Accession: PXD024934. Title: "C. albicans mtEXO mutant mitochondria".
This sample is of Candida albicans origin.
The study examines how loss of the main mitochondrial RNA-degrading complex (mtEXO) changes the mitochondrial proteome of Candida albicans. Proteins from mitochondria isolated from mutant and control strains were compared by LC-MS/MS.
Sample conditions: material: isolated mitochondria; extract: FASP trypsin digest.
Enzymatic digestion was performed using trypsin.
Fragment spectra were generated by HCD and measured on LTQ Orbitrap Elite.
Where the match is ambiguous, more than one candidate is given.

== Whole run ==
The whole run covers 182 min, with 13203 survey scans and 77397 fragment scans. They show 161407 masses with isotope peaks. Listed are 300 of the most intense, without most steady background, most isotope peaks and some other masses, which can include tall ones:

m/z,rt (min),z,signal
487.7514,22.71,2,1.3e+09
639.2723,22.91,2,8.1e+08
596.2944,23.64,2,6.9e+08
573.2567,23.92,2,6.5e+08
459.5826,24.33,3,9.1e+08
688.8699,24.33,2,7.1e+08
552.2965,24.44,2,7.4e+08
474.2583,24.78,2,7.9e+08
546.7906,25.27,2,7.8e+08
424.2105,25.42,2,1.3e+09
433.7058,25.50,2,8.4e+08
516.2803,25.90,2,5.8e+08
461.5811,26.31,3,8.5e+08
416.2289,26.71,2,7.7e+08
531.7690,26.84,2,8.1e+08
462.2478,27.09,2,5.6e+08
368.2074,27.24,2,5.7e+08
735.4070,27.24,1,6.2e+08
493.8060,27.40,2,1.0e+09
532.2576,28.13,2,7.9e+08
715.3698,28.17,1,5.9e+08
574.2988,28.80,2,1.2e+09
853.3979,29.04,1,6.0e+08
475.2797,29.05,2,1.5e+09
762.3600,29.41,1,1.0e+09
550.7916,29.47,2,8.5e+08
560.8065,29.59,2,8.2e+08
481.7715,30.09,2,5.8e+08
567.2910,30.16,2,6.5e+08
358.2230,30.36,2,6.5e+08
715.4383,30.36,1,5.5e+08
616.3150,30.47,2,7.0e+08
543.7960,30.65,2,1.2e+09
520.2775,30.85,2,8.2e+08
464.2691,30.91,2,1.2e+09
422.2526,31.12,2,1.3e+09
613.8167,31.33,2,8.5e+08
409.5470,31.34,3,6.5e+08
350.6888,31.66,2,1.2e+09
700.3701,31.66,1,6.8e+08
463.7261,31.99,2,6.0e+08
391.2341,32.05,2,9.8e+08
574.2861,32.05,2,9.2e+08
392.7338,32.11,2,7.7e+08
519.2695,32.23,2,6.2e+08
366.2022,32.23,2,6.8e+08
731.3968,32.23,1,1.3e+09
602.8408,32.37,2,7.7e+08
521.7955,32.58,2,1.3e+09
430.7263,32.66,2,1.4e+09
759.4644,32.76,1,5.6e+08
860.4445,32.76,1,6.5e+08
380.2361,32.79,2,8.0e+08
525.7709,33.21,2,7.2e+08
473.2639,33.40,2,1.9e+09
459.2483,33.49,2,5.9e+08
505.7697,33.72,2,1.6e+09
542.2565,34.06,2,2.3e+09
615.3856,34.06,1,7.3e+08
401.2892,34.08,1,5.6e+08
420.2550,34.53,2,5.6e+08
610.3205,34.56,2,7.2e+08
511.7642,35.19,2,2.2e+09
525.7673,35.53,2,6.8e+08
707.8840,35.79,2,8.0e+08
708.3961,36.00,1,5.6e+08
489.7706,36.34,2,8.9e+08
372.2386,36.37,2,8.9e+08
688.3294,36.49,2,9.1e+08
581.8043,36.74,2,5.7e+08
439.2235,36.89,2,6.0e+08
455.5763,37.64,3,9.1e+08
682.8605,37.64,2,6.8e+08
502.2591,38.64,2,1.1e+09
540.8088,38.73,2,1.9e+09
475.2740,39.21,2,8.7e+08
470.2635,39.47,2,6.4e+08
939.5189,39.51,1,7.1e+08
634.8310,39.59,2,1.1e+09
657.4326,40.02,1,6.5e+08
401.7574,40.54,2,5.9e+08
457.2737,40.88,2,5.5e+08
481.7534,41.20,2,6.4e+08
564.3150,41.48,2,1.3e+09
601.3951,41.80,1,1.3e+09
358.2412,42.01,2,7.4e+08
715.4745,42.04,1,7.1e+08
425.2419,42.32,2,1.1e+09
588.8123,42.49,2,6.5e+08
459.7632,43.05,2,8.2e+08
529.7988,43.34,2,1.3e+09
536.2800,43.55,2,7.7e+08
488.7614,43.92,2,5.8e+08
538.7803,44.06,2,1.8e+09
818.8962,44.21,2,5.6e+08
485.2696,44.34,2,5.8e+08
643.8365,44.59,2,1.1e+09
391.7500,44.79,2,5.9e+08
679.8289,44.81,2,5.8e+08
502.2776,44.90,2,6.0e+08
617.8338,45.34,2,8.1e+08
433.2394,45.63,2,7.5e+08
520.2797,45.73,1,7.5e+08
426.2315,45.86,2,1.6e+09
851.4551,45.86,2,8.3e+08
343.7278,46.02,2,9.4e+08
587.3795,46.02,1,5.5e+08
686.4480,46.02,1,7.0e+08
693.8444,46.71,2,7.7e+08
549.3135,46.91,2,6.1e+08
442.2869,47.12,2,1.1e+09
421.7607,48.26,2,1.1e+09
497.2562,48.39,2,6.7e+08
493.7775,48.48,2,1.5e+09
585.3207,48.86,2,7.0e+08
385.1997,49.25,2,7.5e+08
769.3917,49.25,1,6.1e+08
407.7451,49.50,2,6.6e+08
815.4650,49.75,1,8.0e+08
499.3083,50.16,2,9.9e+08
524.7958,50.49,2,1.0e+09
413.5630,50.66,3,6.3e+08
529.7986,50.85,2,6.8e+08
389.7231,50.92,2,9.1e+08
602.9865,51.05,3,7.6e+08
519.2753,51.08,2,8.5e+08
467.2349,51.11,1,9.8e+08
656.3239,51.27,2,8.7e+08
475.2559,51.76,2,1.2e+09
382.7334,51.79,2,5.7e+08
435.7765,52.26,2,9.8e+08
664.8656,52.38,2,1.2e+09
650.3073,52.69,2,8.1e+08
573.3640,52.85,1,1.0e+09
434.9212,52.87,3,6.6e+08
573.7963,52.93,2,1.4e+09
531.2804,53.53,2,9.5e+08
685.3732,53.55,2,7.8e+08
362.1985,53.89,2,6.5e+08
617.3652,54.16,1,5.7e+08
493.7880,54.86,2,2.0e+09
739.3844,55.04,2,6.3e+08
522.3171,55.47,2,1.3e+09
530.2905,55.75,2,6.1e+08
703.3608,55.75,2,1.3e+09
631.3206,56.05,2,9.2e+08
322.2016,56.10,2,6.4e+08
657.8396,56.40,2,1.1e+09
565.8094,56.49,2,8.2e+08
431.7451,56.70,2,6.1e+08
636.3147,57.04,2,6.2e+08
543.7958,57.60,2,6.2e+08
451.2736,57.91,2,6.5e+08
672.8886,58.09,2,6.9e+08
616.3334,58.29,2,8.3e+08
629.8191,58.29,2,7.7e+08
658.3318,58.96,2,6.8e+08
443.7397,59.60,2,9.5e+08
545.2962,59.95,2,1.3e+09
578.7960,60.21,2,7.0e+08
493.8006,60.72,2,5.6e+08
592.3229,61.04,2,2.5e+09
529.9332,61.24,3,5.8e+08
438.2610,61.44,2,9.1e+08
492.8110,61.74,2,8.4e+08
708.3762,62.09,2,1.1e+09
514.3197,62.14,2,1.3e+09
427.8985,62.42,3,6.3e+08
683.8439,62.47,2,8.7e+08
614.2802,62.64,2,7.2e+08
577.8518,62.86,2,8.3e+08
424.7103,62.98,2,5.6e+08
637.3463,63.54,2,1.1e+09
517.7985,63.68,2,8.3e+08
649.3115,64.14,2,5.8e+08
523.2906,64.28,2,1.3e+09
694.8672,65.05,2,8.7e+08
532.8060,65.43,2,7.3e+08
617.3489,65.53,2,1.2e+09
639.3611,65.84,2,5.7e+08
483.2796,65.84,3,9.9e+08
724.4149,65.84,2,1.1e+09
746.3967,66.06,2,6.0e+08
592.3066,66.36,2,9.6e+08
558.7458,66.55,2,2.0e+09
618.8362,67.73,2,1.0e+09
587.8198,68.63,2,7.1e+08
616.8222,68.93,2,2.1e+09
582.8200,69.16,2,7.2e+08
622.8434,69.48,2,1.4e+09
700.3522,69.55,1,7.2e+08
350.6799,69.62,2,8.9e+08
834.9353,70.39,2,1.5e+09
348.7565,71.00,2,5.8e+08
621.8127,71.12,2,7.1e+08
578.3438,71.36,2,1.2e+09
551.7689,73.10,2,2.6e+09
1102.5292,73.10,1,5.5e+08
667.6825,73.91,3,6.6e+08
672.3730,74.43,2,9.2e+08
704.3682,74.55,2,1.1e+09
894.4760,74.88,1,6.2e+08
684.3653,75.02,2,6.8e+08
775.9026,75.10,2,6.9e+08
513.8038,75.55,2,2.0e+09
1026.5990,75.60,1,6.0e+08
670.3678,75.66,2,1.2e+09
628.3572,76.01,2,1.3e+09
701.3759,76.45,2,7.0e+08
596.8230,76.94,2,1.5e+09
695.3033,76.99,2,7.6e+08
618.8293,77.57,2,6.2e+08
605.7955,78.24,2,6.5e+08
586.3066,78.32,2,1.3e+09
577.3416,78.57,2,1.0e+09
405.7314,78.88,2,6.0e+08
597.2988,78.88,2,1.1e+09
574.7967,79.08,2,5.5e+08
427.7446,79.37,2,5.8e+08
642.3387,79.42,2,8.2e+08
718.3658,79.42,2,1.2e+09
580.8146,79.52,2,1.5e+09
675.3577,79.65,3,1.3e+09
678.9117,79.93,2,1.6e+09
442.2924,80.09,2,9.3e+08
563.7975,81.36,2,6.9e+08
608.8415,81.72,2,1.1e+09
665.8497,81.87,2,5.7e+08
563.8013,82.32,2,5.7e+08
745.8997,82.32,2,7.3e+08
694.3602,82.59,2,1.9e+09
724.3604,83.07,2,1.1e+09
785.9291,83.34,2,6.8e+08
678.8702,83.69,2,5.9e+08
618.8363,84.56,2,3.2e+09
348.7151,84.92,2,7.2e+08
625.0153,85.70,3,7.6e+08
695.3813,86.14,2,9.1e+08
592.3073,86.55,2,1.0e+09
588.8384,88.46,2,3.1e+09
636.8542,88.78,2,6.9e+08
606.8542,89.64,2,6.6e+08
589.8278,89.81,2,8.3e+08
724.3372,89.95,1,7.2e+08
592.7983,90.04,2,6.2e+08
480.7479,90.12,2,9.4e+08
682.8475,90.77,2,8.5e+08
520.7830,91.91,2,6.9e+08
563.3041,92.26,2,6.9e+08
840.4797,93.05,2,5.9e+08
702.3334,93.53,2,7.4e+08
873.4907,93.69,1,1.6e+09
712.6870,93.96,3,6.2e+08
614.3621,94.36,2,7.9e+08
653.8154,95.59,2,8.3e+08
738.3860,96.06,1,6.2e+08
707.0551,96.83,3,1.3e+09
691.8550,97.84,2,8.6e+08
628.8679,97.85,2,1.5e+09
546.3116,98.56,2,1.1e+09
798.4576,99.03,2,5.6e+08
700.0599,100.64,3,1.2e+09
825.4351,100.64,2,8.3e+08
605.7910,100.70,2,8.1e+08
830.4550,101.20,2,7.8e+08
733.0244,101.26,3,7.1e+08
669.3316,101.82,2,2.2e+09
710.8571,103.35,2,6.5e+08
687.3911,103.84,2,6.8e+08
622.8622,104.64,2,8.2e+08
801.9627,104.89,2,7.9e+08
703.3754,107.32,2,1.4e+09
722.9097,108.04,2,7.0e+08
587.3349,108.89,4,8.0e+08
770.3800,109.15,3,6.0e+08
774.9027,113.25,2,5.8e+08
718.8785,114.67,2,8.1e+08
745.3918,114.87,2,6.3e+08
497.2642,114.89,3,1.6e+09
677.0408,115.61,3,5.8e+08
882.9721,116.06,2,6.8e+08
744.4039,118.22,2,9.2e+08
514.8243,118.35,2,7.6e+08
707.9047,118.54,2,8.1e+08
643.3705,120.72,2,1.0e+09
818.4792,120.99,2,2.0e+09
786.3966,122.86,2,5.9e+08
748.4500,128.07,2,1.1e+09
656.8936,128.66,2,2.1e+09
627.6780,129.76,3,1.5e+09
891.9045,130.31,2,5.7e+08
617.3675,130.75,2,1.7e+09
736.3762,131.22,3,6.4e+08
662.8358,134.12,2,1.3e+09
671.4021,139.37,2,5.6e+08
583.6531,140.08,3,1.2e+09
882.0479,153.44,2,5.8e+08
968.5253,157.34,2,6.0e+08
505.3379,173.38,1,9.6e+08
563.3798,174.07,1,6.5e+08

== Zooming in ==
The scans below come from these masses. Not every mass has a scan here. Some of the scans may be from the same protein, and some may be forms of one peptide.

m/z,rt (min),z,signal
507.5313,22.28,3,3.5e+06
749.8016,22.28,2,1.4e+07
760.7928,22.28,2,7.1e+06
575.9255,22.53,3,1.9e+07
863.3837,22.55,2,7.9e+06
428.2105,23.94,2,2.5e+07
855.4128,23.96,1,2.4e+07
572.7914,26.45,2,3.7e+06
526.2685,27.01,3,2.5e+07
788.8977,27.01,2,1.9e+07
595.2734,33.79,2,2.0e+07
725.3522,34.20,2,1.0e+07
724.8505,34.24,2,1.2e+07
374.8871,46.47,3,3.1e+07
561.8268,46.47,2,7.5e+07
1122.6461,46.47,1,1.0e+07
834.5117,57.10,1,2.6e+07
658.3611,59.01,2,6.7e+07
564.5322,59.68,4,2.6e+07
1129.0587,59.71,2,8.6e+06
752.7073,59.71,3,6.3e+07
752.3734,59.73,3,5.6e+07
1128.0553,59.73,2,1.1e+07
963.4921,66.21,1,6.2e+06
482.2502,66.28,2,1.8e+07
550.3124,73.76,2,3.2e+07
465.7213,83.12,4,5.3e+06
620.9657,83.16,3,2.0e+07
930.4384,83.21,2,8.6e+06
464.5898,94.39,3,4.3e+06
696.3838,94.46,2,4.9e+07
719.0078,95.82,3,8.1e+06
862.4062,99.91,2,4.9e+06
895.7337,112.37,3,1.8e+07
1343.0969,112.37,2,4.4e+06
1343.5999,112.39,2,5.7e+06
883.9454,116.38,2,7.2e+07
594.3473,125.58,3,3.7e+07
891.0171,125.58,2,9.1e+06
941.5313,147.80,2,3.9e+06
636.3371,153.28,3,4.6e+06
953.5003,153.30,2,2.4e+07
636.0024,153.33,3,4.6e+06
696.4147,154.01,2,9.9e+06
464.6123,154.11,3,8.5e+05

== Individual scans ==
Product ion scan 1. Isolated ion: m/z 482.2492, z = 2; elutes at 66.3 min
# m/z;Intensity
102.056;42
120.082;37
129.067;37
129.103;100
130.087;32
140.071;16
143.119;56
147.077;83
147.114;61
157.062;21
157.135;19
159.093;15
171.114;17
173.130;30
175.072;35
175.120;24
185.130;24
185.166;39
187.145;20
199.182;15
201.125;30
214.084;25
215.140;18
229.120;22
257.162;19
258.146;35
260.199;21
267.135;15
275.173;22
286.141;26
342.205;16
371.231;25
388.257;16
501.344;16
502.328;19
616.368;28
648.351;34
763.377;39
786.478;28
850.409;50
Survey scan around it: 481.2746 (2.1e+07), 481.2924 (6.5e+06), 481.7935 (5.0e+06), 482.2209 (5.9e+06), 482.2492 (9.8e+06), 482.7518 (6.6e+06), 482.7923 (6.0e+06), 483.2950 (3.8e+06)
Candidates: {"LSDSWLSR": 0.99}
Protein: Mitochondrial peculiar membrane protein 1 (CAALFM_CR03120WA, A0A1D8PSE0)
Peak identities: 850.409 y7, 763.377 y6, 648.351 y5, 201.125 b2, 173.130 a2, 175.120 y1, 159.093 W immonium

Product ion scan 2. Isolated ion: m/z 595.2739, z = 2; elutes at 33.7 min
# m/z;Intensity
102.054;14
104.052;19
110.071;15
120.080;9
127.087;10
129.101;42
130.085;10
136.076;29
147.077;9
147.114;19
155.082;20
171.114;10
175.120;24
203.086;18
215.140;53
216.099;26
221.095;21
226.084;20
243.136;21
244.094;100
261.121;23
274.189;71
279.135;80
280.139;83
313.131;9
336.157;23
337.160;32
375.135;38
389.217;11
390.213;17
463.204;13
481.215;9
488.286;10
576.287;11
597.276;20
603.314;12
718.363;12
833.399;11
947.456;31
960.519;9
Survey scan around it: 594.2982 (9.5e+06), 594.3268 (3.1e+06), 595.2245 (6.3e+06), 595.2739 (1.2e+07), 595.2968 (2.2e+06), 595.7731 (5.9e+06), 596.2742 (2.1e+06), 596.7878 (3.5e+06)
Candidates: {"LENDDDVDVR": 0.99}
Protein: Protein phosphatase 2A structural subunit (TPD3, Q5ADN1)
Peak identities: 274.189 y2, 215.140 a2, 175.120 y1, 243.136 b2, 102.054 E immonium, 603.314 y5, 389.217 y3, 488.286 y4

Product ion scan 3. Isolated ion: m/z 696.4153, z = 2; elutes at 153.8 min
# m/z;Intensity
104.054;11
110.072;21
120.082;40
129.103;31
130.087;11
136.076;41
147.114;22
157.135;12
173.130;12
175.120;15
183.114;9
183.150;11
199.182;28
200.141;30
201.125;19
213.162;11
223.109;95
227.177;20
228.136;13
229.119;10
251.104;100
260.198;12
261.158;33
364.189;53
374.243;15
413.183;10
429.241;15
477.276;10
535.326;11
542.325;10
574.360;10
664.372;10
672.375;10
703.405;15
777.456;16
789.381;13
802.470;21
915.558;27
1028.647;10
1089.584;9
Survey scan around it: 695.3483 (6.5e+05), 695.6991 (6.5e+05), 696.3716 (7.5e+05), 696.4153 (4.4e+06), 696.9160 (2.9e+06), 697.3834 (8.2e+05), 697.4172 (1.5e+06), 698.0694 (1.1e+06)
Candidates: {"SYLILVESLINK": 0.99}
Protein: Protein phosphatase 2A structural subunit (TPD3, Q5ADN1)
Peak identities: 251.104 b2, 223.109 a2, 364.189 b3, 136.076 Y immonium, 261.158 y2, 129.103 y1-H2O, 200.141 IN-CO internal, 199.182 LI-CO internal, 915.558 y8, 147.114 y1, 802.470 y7, 227.177 LI internal, 201.125 SL internal, 703.405 y6, 429.241 LVES internal, 374.243 y3, 228.136 IN internal, 173.130 SL-CO internal, 213.162 LV internal, 130.087 y1-NH3, 1028.647 y9, 477.276 b4, 229.119 VE internal, 574.360 y5, 183.114 SL-H2O internal

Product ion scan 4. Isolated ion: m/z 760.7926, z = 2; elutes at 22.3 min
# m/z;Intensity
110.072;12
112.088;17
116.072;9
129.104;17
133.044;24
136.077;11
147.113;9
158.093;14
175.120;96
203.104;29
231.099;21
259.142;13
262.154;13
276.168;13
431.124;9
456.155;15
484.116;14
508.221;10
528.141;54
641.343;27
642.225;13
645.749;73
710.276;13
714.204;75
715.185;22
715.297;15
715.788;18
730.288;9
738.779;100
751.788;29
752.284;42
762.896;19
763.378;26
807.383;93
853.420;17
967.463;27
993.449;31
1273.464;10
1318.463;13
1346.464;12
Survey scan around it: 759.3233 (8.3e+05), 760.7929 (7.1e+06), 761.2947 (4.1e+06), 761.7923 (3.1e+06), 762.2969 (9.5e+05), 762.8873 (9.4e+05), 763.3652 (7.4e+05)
Candidates: {"TEC[Carbamidomethyl]DADGNC[Carbamidomethyl]TVTR plus a sodium ion in place of a proton (+21.982 Da), site not determined": 0.90}
Protein: Mitochondrial peculiar membrane protein 1 (CAALFM_CR03120WA, A0A1D8PSE0)
Peak identities: 175.120 y1, 807.383 y7, 714.204 b6, 645.749 y11^2+, 528.141 b4, 752.284 precursor-NH3^2+, 993.449 y9, 751.788 precursor-H2O^2+, 203.104 a2, 133.044 C(cam) immonium, 231.099 b2, 112.088 R-NH3 immonium, 158.093 y1-NH3, 484.116 C[Carbamidomethyl]D[Cation:Na]AD internal, 259.142 y2-NH3, 710.276 y12^2+, 276.168 y2, 1346.464 b12, 1273.464 y11-NH3

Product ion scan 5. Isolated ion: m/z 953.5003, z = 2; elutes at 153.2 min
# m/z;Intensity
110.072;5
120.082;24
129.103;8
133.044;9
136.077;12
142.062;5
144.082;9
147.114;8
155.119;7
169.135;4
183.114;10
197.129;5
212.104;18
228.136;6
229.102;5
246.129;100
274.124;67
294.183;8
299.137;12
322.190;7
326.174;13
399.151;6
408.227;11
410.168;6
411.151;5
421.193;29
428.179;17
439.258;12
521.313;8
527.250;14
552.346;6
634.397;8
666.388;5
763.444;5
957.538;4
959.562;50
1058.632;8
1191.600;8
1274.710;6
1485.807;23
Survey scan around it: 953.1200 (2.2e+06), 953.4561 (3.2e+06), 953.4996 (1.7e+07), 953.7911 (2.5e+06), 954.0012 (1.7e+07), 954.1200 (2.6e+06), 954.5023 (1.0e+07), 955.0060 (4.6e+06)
Candidates: {"C[Carbamidomethyl]LFPNSEVPVELLNFK": 0.99}
Protein: Mitochondrial peculiar membrane protein 1 (CAALFM_CR03120WA, A0A1D8PSE0)
Peak identities: 246.129 a2, 274.124 b2, 959.562 y8, 421.193 b3, 120.082 F immonium, 1485.807 y13, 212.104 PN internal, 428.179 PNSE internal, 527.250 PNSEV internal, 326.174 EVP internal, 439.258 PVEL internal, 299.137 PNS internal, 408.227 y3, 133.044 a1, 521.313 y4, 634.397 y5, 1058.632 y9, 294.183 y2, 129.103 y1-H2O, 147.114 y1, 1274.710 y11, 228.136 LN internal, 552.346 PVELL internal, 197.129 VP internal, 763.444 y6, 666.388 PVELLN internal, 169.135 VP-CO internal

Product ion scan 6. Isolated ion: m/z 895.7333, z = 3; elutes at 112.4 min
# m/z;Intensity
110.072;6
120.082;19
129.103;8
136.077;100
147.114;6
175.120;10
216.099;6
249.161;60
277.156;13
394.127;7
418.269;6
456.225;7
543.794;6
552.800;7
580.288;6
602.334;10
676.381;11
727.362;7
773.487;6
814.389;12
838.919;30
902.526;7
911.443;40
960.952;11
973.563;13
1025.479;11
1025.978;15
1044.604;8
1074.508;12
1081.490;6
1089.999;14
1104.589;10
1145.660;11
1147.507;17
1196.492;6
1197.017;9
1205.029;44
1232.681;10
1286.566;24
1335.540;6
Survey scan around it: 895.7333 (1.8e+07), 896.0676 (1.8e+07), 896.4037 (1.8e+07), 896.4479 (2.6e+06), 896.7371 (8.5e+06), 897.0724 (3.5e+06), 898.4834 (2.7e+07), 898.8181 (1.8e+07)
Candidates: {"IYDDEEEDGRLFEYPSFYQNR": 0.99}
Protein: Mitochondrial peculiar membrane protein 1 (CAALFM_CR03120WA, A0A1D8PSE0)
Peak identities: 136.077 Y immonium, 249.161 a2, 1205.029 y19^2+, 911.443 y7, 838.919 y13^2+, 1286.566 y20^2+, 120.082 F immonium, 1147.507 y18^2+, 1025.978 y16^2+ M+1, 1089.999 y17^2+, 277.156 b2, 814.389 y6, 1074.508 y8, 960.952 y15^2+, 1025.479 y16^2+, 175.120 y1, 727.362 y5, 456.225 y7^2+, 394.127 YDD internal, 1081.490 y17-NH3^2+, 580.288 y4

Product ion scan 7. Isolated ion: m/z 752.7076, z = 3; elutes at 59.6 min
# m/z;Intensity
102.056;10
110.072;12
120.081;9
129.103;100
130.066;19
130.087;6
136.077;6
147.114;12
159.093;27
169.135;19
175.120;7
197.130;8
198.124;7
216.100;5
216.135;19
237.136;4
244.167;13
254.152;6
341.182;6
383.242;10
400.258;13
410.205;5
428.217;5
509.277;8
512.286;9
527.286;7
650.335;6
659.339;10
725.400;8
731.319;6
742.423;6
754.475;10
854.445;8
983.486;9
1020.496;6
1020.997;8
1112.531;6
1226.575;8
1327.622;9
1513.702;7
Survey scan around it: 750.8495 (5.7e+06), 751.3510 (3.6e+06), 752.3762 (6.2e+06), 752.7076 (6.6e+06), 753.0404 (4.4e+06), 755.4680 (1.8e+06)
Candidates: {"SKPVGSSVWTNEEENVEHVK via the M+1 peak": 0.99}
Protein: Mitochondrial peculiar membrane protein 1 (CAALFM_CR03120WA, A0A1D8PSE0)
Peak identities: 129.103 y1-H2O, 159.093 W immonium, 216.135 b2, 110.072 H immonium, 147.114 y1, 383.242 y3, 102.056 E immonium, 512.286 y4, 983.486 y8, 1327.622 y11, 1226.575 y10, 1020.997 y18^2+ M+1, 854.445 y7, 725.400 y6, 527.286 PVGSSV internal, 198.124 b2-H2O, 1513.702 y12, 254.152 PVG internal, 341.182 PVGS internal, 1112.531 y9, 1020.496 y18^2+, 130.087 y1-NH3, 428.217 PVGSS internal

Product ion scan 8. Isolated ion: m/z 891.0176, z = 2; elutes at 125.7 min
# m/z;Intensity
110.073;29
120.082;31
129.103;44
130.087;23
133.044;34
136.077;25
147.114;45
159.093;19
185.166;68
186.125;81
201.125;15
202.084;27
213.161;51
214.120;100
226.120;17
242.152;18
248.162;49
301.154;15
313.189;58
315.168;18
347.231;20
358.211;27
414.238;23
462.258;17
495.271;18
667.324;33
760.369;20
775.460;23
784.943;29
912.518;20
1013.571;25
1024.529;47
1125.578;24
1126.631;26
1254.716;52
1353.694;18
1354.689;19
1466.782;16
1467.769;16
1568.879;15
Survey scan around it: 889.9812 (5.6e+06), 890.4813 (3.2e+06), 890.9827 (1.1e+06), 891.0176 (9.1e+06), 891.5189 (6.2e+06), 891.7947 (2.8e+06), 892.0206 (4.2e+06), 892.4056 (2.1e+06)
Candidates: {"IVSNLGALTHSILDVTK": 0.99}
Protein: Mitochondrial peculiar membrane protein 1 (CAALFM_CR03120WA, A0A1D8PSE0)
Peak identities: 185.166 a2, 1254.716 y12, 213.161 b2, 248.162 y2, 147.114 y1, 129.103 y1-H2O, 784.943 y15^2+, 110.073 H immonium, 202.084 SN internal, 1013.571 y9, 414.238 b4, 130.087 y1-NH3, 775.460 y7, 347.231 y3, 912.518 y8, 315.168 SNL internal, 242.152 LGA internal, 462.258 y4, 301.154 VSN internal, 201.125 SI internal, 1568.879 y15
Another precursor seems to contribute: NVVLDLTPFLGDHPGGK, charge 2, m/z 889.98; its peaks: 214.120 b2, 313.189 b3, 358.211 y4, 495.271 y5, 667.324 y7, 1024.529 y10, 1125.578 y11, 1353.694 y13, 1466.782 y14

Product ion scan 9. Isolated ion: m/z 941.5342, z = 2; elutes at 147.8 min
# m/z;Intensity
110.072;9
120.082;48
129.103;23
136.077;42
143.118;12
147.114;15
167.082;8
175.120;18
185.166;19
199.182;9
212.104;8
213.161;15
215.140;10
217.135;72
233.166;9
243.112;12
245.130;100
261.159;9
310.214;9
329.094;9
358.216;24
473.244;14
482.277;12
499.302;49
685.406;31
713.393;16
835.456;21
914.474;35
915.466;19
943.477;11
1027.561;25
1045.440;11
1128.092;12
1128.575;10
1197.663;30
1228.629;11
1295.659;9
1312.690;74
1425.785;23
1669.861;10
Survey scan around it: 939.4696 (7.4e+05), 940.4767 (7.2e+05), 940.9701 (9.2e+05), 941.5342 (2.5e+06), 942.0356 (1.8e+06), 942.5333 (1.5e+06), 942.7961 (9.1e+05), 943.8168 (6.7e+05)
Candidates: {"VLPFIN[Deamidated]GLINDSVPNIR": 0.99}
Protein: Protein phosphatase 2A structural subunit (TPD3, Q5ADN1)
Peak identities: 245.130 PF internal, 1312.690 y12, 217.135 PF-CO internal, 499.302 y4, 120.082 F immonium, 914.474 y8, 685.406 y6, 1197.663 b11, 1027.561 y9, 358.216 LPF internal, 1425.785 y13, 835.456 y15^2+, 185.166 a2, 175.120 y1, 713.393 y13^2+, 213.161 b2, 473.244 PFIN[Deamidated] internal, 482.277 y4-NH3, 261.159 FI internal, 233.166 FI-CO internal, 1295.659 y12-NH3, 310.214 b3, 212.104 PN internal

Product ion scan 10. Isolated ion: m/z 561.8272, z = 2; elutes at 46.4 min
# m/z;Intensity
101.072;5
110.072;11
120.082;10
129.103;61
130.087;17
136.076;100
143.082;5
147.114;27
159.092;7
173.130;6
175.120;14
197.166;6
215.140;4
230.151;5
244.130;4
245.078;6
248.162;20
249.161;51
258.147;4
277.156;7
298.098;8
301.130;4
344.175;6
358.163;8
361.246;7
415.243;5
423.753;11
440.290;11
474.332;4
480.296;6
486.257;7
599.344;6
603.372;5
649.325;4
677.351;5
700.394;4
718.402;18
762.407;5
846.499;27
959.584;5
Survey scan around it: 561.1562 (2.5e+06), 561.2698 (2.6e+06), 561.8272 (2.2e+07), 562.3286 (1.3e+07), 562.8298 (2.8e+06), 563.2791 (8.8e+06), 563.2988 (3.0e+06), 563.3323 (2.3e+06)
Candidates: {"YLKDEILTK": 0.99}
Protein: Mitochondrial peculiar membrane protein 1 (CAALFM_CR03120WA, A0A1D8PSE0)
Peak identities: 136.076 Y immonium, 129.103 y1-H2O, 249.161 a2, 846.499 y7, 147.114 y1, 248.162 y2, 718.402 y6, 130.087 y1-NH3, 423.753 y7^2+, 358.163 DEI internal, 361.246 y3, 277.156 b2, 486.257 LKDE internal, 480.296 y8^2+, 245.078 DE internal, 603.372 y5, 230.151 y2-H2O, 415.243 y7-NH3^2+, 762.407 b6, 959.584 y8, 244.130 KD internal, 700.394 y6-H2O, 474.332 y4, 215.140 LT internal, 649.325 b5

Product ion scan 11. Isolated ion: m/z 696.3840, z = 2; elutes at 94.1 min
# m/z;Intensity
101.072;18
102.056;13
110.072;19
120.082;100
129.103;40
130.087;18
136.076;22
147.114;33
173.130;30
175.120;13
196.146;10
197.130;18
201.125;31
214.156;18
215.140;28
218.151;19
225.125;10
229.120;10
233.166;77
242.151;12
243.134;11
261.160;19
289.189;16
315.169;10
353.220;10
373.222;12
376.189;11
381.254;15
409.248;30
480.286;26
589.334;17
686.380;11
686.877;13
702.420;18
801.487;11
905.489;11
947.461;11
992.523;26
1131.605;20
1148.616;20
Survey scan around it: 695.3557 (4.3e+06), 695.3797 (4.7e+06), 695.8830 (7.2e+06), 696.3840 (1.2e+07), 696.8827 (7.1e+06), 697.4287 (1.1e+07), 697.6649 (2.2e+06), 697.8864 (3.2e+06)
Candidates: {"FIDSQVLSNLQK": 0.99}
Protein: Protein phosphatase 2A structural subunit (TPD3, Q5ADN1)
Peak identities: 120.082 F immonium, 233.166 a2, 129.103 y1-H2O, 147.114 y1, 1131.605 y10, 261.160 b2, 101.072 Q immonium, 702.420 y6, 130.087 y1-NH3, 589.334 y5, 376.189 b3, 801.487 y7, 315.169 SQV internal

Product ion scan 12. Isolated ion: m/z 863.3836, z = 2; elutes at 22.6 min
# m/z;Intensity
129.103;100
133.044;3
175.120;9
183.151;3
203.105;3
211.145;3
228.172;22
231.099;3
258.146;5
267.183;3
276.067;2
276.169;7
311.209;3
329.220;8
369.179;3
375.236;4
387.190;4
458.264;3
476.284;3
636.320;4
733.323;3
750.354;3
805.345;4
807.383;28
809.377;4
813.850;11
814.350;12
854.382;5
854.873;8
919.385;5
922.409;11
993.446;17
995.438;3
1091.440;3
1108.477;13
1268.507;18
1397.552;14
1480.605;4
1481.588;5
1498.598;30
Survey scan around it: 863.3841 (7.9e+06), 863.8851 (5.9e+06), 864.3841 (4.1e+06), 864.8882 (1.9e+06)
Compared with scan 4, the neutral mass is about 205.18 Da heavier. Recurring here: that scan's y1, y2, y7 and y9. Moved by the same mass: scan 4's b4 to 733.323 (b6 here), b6 to 919.385 (b8 here).
Candidates: {"VKTEC[Carbamidomethyl]DADGNC[Carbamidomethyl]TVTR": 0.99}
Protein: Mitochondrial peculiar membrane protein 1 (CAALFM_CR03120WA, A0A1D8PSE0)
Peak identities: 1498.598 y13, 807.383 y7, 228.172 b2, 1268.507 y11, 993.446 y9, 1397.552 y12, 1108.477 y10, 814.350 y14^2+ M+1, 922.409 y8, 813.850 y14^2+, 175.120 y1, 854.873 precursor-NH3^2+, 329.220 b3, 276.169 y2, 854.382 precursor-H2O^2+, 919.385 b8, 805.345 y14-NH3^2+, 636.320 y5, 375.236 y3, 203.105 TE-CO internal, 476.284 y4, 733.323 b6, 133.044 C(cam) immonium, 231.099 TE internal, 1091.440 y10-NH3, 458.264 b4, 311.209 b3-H2O, 211.145 b2-NH3, 750.354 y6, 276.067 C[Carbamidomethyl]D internal

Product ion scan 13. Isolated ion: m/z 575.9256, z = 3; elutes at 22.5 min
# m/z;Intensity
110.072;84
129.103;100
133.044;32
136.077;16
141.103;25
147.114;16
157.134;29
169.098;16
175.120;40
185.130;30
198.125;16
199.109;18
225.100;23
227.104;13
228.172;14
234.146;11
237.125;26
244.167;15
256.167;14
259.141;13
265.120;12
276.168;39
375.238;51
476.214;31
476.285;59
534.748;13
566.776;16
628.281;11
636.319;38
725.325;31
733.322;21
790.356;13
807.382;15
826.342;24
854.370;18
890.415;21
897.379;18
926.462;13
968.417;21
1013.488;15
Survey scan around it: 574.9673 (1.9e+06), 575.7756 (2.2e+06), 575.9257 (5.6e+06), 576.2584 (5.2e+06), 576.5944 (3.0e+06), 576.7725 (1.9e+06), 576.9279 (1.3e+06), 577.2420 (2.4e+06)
Same neutral mass as scan 12, at another charge and at about the same time. The peaks in common include scan 12's b2, b6, y1, y2, y3, y4, y5 and y7.
Candidates: {"VKTEC[Carbamidomethyl]DADGNC[Carbamidomethyl]TVTR": 0.98}
Protein: Mitochondrial peculiar membrane protein 1 (CAALFM_CR03120WA, A0A1D8PSE0)
Peak identities: 476.285 y4, 375.238 y3, 175.120 y1, 276.168 y2, 636.319 y5, 133.044 C(cam) immonium, 733.322 b6, 807.382 y7, 228.172 b2, 790.356 y7-NH3, 259.141 y2-NH3

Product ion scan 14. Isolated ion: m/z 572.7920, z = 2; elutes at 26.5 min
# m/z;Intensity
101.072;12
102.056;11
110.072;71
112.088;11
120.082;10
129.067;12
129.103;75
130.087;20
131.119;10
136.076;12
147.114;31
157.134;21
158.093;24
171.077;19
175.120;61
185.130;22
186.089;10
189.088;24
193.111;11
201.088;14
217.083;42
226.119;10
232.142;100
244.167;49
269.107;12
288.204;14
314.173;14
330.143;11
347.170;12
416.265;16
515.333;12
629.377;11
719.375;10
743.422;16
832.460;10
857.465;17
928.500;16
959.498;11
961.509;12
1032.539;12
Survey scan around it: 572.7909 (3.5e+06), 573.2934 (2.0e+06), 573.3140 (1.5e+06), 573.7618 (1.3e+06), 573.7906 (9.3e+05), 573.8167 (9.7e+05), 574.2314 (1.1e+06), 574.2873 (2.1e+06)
Candidates: {"TDANNNVQLR": 0.99}
Protein: ZZ-type domain-containing protein (CAALFM_C301130CA, A0A1D8PJ35)
Peak identities: 175.120 y1, 217.083 b2, 189.088 a2, 158.093 y1-NH3, 857.465 y7, 743.422 y6, 416.265 y3, 928.500 y8, 288.204 y2, 515.333 y4, 101.072 Q immonium, 629.377 y5, 112.088 R-NH3 immonium
Another precursor seems to contribute: IAEIQQQTSK, charge 2, m/z 573.31; its peaks: 147.114 y1, 185.130 b2, 314.173 b3, 719.375 y6, 832.460 y7, 1032.539 y9

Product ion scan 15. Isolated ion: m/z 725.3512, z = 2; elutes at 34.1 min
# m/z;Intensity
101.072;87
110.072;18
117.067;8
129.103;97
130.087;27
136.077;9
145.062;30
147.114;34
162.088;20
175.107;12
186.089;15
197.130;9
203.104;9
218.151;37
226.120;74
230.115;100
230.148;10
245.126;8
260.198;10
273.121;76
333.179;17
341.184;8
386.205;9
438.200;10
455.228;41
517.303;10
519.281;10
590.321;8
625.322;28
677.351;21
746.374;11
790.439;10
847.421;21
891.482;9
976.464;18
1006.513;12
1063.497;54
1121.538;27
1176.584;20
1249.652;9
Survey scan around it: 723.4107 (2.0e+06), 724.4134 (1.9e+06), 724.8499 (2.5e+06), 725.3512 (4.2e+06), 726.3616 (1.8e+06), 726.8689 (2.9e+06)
Candidates: {"SGQLSETNDQELK via the M+1 peak": 0.99}
Protein: Protein phosphatase 2A structural subunit (TPD3, Q5ADN1)
Peak identities: 129.103 y1-H2O, 101.072 Q immonium, 273.121 b3, 1063.497 y9, 455.228 b5-H2O, 147.114 y1, 145.062 b2, 130.087 y1-NH3, 847.421 y7, 1176.584 y10, 976.464 y8, 746.374 y6, 517.303 y4, 260.198 y2, 386.205 b4, 117.067 a2, 245.126 a3

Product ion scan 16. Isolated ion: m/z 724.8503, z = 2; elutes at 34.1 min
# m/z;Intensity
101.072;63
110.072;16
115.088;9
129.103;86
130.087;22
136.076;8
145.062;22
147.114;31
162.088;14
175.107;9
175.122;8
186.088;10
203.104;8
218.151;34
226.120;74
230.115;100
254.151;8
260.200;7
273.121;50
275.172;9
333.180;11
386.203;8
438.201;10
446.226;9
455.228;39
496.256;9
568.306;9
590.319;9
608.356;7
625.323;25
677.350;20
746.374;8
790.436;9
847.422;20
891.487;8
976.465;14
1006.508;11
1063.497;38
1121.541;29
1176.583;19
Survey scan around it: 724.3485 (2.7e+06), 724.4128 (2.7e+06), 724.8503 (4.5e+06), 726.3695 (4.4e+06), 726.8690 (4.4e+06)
Candidates: {"SGQLSETNDQELK": 0.99}
Protein: Protein phosphatase 2A structural subunit (TPD3, Q5ADN1)
Peak identities: 129.103 y1-H2O, 101.072 Q immonium, 273.121 b3, 455.228 b5-H2O, 1063.497 y9, 147.114 y1, 145.062 b2, 130.087 y1-NH3, 847.422 y7, 1176.583 y10, 976.465 y8, 386.203 b4, 746.374 y6, 260.200 y2

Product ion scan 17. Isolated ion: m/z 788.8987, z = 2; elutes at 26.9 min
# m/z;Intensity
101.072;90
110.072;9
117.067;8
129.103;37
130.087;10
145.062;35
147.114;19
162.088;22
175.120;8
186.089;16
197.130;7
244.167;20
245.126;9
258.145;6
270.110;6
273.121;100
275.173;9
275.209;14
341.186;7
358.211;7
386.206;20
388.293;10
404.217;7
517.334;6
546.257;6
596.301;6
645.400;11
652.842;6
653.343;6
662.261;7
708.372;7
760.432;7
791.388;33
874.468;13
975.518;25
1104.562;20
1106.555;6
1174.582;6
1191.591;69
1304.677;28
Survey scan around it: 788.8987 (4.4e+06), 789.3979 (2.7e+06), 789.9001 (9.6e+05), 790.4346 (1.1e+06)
Against scan 16, the neutral mass is about 128.10 Da heavier. The peaks in common include that scan's b2, b3, b4 and y1. Moved by the same mass: scan 16's y2 to 388.293 (y3 here), y6 to 874.468 (y7 here), y7 to 975.518 (y8 here), y8 to 1104.562 (y9 here), y9 to 1191.591 (y10 here).
Candidates: {"SGQLSETNDQELKK": 0.99}
Protein: Protein phosphatase 2A structural subunit (TPD3, Q5ADN1)
Peak identities: 273.121 b3, 101.072 Q immonium, 1191.591 y10, 129.103 y1-H2O, 145.062 b2, 1304.677 y11, 975.518 y8, 1104.562 y9, 386.206 b4, 147.114 y1, 186.089 GQ internal, 275.209 y2, 874.468 y7, 645.400 y5, 130.087 y1-NH3, 388.293 y3, 245.126 a3, 117.067 a2, 358.211 a4, 760.432 y6, 653.343 y11^2+ M+1, 652.842 y11^2+, 517.334 y4, 596.301 y10^2+

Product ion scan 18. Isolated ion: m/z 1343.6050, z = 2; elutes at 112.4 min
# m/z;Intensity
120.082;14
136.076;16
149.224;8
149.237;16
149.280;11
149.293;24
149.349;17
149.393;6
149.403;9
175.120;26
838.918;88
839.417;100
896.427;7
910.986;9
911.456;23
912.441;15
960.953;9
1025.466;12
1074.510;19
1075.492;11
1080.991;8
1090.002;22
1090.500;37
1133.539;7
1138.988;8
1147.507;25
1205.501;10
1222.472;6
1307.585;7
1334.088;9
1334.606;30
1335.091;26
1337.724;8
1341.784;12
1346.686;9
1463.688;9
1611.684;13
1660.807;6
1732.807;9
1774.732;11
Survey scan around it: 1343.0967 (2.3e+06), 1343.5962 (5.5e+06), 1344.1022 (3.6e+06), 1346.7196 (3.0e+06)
Candidates: {"IYDDEEEDGRLFEYPSFYQNR via the M+1 peak": 0.99}
Protein: Mitochondrial peculiar membrane protein 1 (CAALFM_CR03120WA, A0A1D8PSE0)
Peak identities: 839.417 y13^2+ M+1, 838.918 y13^2+, 1090.500 y17^2+ M+1, 175.120 y1, 1147.507 y18^2+, 1090.002 y17^2+, 1074.510 y8, 136.076 Y immonium, 120.082 F immonium, 1611.684 b13, 1025.466 y16^2+, 1774.732 b14, 1463.688 y11, 960.953 y15^2+, 1334.088 precursor-H2O^2+, 1138.988 y18-NH3^2+, 1080.991 y17-H2O^2+, 896.427 y14^2+, 1222.472 b10

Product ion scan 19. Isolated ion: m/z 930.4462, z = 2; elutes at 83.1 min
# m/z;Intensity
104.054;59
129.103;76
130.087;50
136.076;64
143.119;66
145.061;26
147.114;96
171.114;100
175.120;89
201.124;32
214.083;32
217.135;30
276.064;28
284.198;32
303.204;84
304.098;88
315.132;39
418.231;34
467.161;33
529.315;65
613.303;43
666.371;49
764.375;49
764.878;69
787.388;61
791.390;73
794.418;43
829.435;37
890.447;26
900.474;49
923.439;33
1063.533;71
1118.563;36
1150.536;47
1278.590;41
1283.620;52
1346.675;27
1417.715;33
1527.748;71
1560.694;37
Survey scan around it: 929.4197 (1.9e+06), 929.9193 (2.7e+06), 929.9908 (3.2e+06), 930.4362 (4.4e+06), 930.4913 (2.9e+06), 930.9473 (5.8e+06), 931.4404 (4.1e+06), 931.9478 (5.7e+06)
Candidates: {"SGSTPFGYYAYHGPSIR": 0.99}
Protein: Mitochondrial peculiar membrane protein 1 (CAALFM_CR03120WA, A0A1D8PSE0)
Peak identities: 175.120 y1, 1527.748 y13, 1063.533 y9, 764.878 y13^2+ M+1, 529.315 y5, 136.076 Y immonium, 1283.620 y11, 900.474 y8, 666.371 y6, 764.375 y13^2+, 315.132 b4-H2O, 829.435 y7, 214.083 b3-H2O, 145.061 b2
Another precursor seems to contribute: AVLSAADIEVEEEKVEK, charge 2, m/z 929.99; its peaks: 147.114 y1, 171.114 b2, 284.198 b3, 890.447 y7, 1118.563 y9, 1346.675 y11, 1417.715 y12

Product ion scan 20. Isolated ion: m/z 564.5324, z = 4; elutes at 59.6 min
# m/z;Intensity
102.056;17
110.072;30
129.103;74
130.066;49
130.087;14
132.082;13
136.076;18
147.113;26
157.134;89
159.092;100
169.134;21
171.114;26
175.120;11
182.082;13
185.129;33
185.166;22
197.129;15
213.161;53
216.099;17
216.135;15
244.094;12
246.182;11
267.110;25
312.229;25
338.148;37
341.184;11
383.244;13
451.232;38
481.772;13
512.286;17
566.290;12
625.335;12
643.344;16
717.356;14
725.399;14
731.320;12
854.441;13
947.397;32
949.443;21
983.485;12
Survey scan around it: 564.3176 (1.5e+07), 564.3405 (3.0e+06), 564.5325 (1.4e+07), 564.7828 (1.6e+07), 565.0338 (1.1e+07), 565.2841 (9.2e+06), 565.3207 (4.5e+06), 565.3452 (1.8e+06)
Candidates: {"SKPVGSSVWTNEEENVEHVK": 0.90}
Protein: Mitochondrial peculiar membrane protein 1 (CAALFM_CR03120WA, A0A1D8PSE0)
Peak identities: 159.092 W immonium, 129.103 y1-H2O, 110.072 H immonium, 147.113 y1, 512.286 y4, 102.056 E immonium, 643.344 b7, 216.135 b2, 725.399 y6, 130.087 y1-NH3, 383.244 y3, 854.441 y7, 983.485 y8, 625.335 b7-H2O, 246.182 y2, 341.184 PVGS internal

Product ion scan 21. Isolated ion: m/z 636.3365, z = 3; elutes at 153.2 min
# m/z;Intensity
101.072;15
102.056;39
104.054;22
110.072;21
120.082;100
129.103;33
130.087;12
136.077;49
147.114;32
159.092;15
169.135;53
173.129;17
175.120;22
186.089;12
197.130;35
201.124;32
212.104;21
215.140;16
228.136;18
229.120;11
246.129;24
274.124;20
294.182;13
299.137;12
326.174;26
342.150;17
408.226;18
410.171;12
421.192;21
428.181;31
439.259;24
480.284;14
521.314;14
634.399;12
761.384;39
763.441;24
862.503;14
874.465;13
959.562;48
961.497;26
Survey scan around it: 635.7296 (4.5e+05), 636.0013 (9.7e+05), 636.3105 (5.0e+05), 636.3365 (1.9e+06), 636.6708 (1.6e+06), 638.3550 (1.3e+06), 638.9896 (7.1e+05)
Candidates: {"C[Carbamidomethyl]LFPNSEVPVELLNFK via the M+1 peak": 0.98}
Protein: Mitochondrial peculiar membrane protein 1 (CAALFM_CR03120WA, A0A1D8PSE0)
Peak identities: 120.082 F immonium, 959.562 y8, 102.056 E immonium, 129.103 y1-H2O, 147.114 y1, 428.181 PNSE internal, 326.174 EVP internal, 763.441 y6, 439.259 PVEL internal, 246.129 a2, 421.192 b3, 274.124 b2, 408.226 y3, 480.284 y8^2+, 862.503 y7, 521.314 y4, 294.182 y2, 634.399 y5, 130.087 y1-NH3, 299.137 PNS internal

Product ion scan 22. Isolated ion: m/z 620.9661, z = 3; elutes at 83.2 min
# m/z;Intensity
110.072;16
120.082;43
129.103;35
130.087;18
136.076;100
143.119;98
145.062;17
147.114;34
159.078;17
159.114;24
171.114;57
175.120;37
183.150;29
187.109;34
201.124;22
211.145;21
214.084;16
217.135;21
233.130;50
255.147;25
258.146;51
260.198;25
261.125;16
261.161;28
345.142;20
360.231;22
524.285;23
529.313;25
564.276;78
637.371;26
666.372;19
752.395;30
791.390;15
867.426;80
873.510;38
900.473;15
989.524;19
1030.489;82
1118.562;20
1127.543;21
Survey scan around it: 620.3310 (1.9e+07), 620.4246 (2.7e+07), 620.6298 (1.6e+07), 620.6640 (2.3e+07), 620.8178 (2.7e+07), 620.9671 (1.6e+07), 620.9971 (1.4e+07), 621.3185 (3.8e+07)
Candidates: {"SGSTPFGYYAYHGPSIR via the M+1 peak": 0.90}
Protein: Mitochondrial peculiar membrane protein 1 (CAALFM_CR03120WA, A0A1D8PSE0)
Peak identities: 136.076 Y immonium, 120.082 F immonium, 175.120 y1, 529.313 y5, 666.372 y6, 145.062 b2, 110.072 H immonium, 214.084 b3-H2O, 900.473 y8

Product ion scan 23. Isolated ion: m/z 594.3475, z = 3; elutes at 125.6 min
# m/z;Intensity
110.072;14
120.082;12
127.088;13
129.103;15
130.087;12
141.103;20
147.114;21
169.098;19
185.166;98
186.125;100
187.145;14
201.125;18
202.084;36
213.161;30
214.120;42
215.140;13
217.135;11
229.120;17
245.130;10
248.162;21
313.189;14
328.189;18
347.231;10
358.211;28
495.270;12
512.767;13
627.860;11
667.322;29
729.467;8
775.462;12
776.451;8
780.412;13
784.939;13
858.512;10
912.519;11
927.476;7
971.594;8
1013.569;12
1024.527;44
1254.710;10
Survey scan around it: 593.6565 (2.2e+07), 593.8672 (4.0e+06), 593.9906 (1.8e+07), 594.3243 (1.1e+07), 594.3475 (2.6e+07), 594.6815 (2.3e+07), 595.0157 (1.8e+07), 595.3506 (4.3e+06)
Same neutral mass as scan 8, at another charge and at about the same time. The peaks in common include scan 8's y1, y2, y3, y7, y8, y9, y12 and y15^2+.
Candidates: {"IVSNLGALTHSILDVTK": 0.99}
Protein: Mitochondrial peculiar membrane protein 1 (CAALFM_CR03120WA, A0A1D8PSE0)
Peak identities: 185.166 a2, 213.161 b2, 147.114 y1, 248.162 y2, 328.189 LDV internal, 129.103 y1-H2O, 110.072 H immonium, 784.939 y15^2+, 775.462 y7, 1013.569 y9, 130.087 y1-NH3, 627.860 y12^2+, 912.519 y8, 347.231 y3, 1254.710 y12

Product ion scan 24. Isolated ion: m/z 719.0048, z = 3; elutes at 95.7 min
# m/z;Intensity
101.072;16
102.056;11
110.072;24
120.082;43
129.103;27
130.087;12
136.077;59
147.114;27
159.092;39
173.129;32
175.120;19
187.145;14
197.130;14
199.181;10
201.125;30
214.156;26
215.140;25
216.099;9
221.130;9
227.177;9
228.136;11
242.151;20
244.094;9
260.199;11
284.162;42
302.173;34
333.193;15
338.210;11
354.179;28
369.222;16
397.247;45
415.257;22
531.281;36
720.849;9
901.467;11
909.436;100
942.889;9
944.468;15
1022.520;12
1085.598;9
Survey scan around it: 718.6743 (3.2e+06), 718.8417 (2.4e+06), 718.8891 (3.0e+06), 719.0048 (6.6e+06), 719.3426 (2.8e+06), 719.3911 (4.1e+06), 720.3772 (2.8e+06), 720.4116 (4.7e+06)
Candidates: unidentified

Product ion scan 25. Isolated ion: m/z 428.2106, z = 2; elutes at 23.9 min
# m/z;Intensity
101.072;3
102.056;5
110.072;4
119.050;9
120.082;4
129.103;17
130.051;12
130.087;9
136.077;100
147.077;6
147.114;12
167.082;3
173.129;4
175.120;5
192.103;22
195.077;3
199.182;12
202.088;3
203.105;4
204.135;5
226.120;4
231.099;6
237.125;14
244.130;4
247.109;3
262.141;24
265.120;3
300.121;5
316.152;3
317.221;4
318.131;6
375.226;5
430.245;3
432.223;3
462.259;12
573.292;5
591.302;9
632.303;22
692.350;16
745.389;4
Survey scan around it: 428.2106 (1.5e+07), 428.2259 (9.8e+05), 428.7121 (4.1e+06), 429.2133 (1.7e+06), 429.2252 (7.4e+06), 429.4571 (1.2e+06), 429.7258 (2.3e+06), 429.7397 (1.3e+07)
Candidates: {"YTESIDK": 0.99}
Protein: Mitochondrial peculiar membrane protein 1 (CAALFM_CR03120WA, A0A1D8PSE0)
Peak identities: 136.077 Y immonium, 262.141 y2, 129.103 y1-H2O, 692.350 y6, 237.125 a2, 147.114 y1, 462.259 y4, 130.087 y1-NH3, 591.302 y5, 231.099 TE internal, 318.131 TES internal, 375.226 y3, 300.121 TES-H2O internal, 573.292 y5-H2O, 102.056 E immonium, 203.105 TE-CO internal, 244.130 y2-H2O, 247.109 b2-H2O, 316.152 SID internal, 265.120 b2

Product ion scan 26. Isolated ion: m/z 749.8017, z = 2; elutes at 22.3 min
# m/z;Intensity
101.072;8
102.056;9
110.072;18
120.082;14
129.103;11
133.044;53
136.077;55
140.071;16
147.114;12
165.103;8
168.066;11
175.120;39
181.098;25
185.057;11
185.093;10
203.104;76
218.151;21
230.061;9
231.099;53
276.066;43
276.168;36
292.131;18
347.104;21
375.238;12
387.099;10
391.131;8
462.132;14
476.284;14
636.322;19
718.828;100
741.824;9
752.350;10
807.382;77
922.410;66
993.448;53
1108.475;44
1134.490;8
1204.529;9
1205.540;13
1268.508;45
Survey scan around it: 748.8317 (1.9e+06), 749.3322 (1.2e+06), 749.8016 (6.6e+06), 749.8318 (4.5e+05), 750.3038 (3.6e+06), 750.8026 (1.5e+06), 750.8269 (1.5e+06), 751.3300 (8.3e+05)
Against scan 4, this peptide measures about 21.98 Da lighter. Recurring here: that scan's b2, y1, y2, y7 and y9.
Candidates: {"TEC[Carbamidomethyl]DADGNC[Carbamidomethyl]TVTR": 0.99}
Protein: Mitochondrial peculiar membrane protein 1 (CAALFM_CR03120WA, A0A1D8PSE0)
Peak identities: 807.382 y7, 203.104 a2, 922.410 y8, 231.099 b2, 993.448 y9, 133.044 C(cam) immonium, 1268.508 y11, 1108.475 y10, 276.066 C[Carbamidomethyl]D internal, 175.120 y1, 276.168 y2, 347.104 C[Carbamidomethyl]DA internal, 636.322 y5, 476.284 y4, 462.132 C[Carbamidomethyl]DAD internal, 375.238 y3, 102.056 E immonium, 391.131 b3

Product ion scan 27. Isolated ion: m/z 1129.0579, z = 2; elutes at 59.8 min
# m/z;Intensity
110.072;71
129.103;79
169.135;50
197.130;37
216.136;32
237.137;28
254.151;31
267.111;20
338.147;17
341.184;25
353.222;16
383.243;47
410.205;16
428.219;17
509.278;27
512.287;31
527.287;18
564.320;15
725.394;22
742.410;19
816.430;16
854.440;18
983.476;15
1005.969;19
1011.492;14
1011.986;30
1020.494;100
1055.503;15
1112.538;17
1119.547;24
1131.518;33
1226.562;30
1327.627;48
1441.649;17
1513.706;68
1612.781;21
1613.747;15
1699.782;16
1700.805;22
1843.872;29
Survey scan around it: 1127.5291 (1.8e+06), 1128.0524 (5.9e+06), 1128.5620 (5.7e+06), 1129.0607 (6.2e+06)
Candidates: {"SKPVGSSVWTNEEENVEHVK via the M+2 peak": 0.99}
Protein: Mitochondrial peculiar membrane protein 1 (CAALFM_CR03120WA, A0A1D8PSE0)
Peak identities: 1020.494 y18^2+, 129.103 y1-H2O, 110.072 H immonium, 1513.706 y12, 169.135 PV-CO internal, 1327.627 y11, 383.243 y3, 197.130 PV internal, 216.136 b2, 512.287 y4, 254.151 PVG internal, 1226.562 y10, 1011.986 y18-NH3^2+, 1843.872 y16, 237.137 HV internal, 341.184 PVGS internal, 1119.547 precursor-NH3^2+, 725.394 y6, 1612.781 y13, 267.111 EH internal, 742.410 b8, 527.287 PVGSSV internal, 854.440 y7, 428.219 PVGSS internal, 1112.538 y9, 1699.782 y14, 983.476 y8, 1011.492 y18-H2O^2+

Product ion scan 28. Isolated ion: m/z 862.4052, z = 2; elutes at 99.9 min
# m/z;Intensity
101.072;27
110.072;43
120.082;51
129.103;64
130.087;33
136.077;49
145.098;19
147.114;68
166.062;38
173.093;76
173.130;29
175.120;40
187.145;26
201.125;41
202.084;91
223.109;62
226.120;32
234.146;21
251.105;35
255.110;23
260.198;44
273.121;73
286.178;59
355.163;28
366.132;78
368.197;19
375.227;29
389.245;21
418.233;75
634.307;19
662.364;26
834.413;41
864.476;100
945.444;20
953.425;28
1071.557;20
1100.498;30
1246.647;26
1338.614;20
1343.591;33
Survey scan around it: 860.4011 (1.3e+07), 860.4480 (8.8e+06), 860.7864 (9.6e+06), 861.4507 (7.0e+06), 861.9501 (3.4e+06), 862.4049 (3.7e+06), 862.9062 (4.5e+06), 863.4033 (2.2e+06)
Candidates: {"NSALDNFQGDGMVDLK": 0.99}
Protein: Mitochondrial peculiar membrane protein 1 (CAALFM_CR03120WA, A0A1D8PSE0)
Peak identities: 202.084 b2, 273.121 b3, 147.114 y1, 129.103 y1-H2O, 120.082 F immonium, 260.198 y2, 834.413 y8, 130.087 y1-NH3, 375.227 y3, 101.072 Q immonium, 662.364 y6, 255.110 b3-H2O, 945.444 y9-NH3, 1338.614 y12, 368.197 b4-H2O

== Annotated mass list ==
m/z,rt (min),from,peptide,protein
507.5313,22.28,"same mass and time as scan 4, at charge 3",TEC[Carbamidomethyl]DADGNC[Carbamidomethyl]TVTR with a sodium ion in place of a proton (+21.982 Da); the site is not settled,Mitochondrial peculiar membrane protein 1 (A0A1D8PSE0)
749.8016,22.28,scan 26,TEC[Carbamidomethyl]DADGNC[Carbamidomethyl]TVTR,Mitochondrial peculiar membrane protein 1 (A0A1D8PSE0)
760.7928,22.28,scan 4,"TEC[Carbamidomethyl]DADGNC[Carbamidomethyl]TVTR, carrying a sodium ion in place of a proton (+21.982 Da) at an undetermined site",Mitochondrial peculiar membrane protein 1 (A0A1D8PSE0)
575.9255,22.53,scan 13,VKTEC[Carbamidomethyl]DADGNC[Carbamidomethyl]TVTR,Mitochondrial peculiar membrane protein 1 (A0A1D8PSE0)
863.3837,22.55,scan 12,VKTEC[Carbamidomethyl]DADGNC[Carbamidomethyl]TVTR,Mitochondrial peculiar membrane protein 1 (A0A1D8PSE0)
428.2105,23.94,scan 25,YTESIDK,Mitochondrial peculiar membrane protein 1 (A0A1D8PSE0)
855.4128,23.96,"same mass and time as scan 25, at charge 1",YTESIDK,Mitochondrial peculiar membrane protein 1 (A0A1D8PSE0)
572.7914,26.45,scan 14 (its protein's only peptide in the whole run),TDANNNVQLR,ZZ-type domain-containing protein (A0A1D8PJ35) (rests on one peptide)
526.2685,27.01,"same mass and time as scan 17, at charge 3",SGQLSETNDQELKK,TPD3
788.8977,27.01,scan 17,SGQLSETNDQELKK,TPD3
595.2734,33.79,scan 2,LENDDDVDVR,TPD3
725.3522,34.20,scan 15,SGQLSETNDQELK via the M+1 peak,TPD3
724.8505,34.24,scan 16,SGQLSETNDQELK,TPD3
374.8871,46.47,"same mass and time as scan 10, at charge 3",YLKDEILTK,Mitochondrial peculiar membrane protein 1 (A0A1D8PSE0)
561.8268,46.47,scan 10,YLKDEILTK,Mitochondrial peculiar membrane protein 1 (A0A1D8PSE0)
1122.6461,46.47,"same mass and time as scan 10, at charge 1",YLKDEILTK,Mitochondrial peculiar membrane protein 1 (A0A1D8PSE0)
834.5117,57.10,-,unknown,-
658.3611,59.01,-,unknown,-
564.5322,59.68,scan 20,SKPVGSSVWTNEEENVEHVK,Mitochondrial peculiar membrane protein 1 (A0A1D8PSE0)
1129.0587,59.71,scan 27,SKPVGSSVWTNEEENVEHVK via the M+2 peak,Mitochondrial peculiar membrane protein 1 (A0A1D8PSE0)
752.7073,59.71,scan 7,SKPVGSSVWTNEEENVEHVK via the M+1 peak,Mitochondrial peculiar membrane protein 1 (A0A1D8PSE0)
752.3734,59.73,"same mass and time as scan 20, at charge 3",SKPVGSSVWTNEEENVEHVK,Mitochondrial peculiar membrane protein 1 (A0A1D8PSE0)
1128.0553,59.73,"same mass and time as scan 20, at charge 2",SKPVGSSVWTNEEENVEHVK,Mitochondrial peculiar membrane protein 1 (A0A1D8PSE0)
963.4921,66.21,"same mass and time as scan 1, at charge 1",LSDSWLSR,Mitochondrial peculiar membrane protein 1 (A0A1D8PSE0)
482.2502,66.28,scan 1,LSDSWLSR,Mitochondrial peculiar membrane protein 1 (A0A1D8PSE0)
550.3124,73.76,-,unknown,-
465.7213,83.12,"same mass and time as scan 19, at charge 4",SGSTPFGYYAYHGPSIR,Mitochondrial peculiar membrane protein 1 (A0A1D8PSE0)
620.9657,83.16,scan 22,SGSTPFGYYAYHGPSIR via the M+1 peak,Mitochondrial peculiar membrane protein 1 (A0A1D8PSE0)
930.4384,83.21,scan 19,SGSTPFGYYAYHGPSIR,Mitochondrial peculiar membrane protein 1 (A0A1D8PSE0)
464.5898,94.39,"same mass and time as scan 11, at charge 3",FIDSQVLSNLQK,TPD3
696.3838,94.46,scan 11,FIDSQVLSNLQK,TPD3
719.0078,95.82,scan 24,unknown,-
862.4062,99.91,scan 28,NSALDNFQGDGMVDLK,Mitochondrial peculiar membrane protein 1 (A0A1D8PSE0)
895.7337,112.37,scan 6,IYDDEEEDGRLFEYPSFYQNR,Mitochondrial peculiar membrane protein 1 (A0A1D8PSE0)
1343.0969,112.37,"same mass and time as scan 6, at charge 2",IYDDEEEDGRLFEYPSFYQNR,Mitochondrial peculiar membrane protein 1 (A0A1D8PSE0)
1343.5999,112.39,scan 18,IYDDEEEDGRLFEYPSFYQNR via the M+1 peak,Mitochondrial peculiar membrane protein 1 (A0A1D8PSE0)
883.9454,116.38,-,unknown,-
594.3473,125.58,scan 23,IVSNLGALTHSILDVTK,Mitochondrial peculiar membrane protein 1 (A0A1D8PSE0)
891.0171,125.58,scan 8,IVSNLGALTHSILDVTK,Mitochondrial peculiar membrane protein 1 (A0A1D8PSE0)
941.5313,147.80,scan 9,VLPFIN[Deamidated]GLINDSVPNIR,TPD3
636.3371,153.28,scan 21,C[Carbamidomethyl]LFPNSEVPVELLNFK via the M+1 peak,Mitochondrial peculiar membrane protein 1 (A0A1D8PSE0)
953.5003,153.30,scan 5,C[Carbamidomethyl]LFPNSEVPVELLNFK,Mitochondrial peculiar membrane protein 1 (A0A1D8PSE0)
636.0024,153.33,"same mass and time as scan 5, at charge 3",C[Carbamidomethyl]LFPNSEVPVELLNFK,Mitochondrial peculiar membrane protein 1 (A0A1D8PSE0)
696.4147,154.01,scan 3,SYLILVESLINK,TPD3
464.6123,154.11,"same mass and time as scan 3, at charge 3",SYLILVESLINK,TPD3

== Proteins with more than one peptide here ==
- Scans 1, 4, 5, 6, 7, 8, 10, 12, 13, 18, 19, 20, 21, 22, 23, 25, 26, 27 and 28: 11 peptides of Mitochondrial peculiar membrane protein 1 (CAALFM_CR03120WA, A0A1D8PSE0). These scans cover residues 26-49, 62-90, 124-140, 162-177, 180-188, 198-213, 283-297 and 301-320 of its 322 residues.
- Scans 2, 3, 9, 11, 15, 16 and 17: 6 peptides of Protein phosphatase 2A structural subunit (TPD3, Q5ADN1). These scans cover residues 557-573, 579-590 and 593-628 of its 643 residues.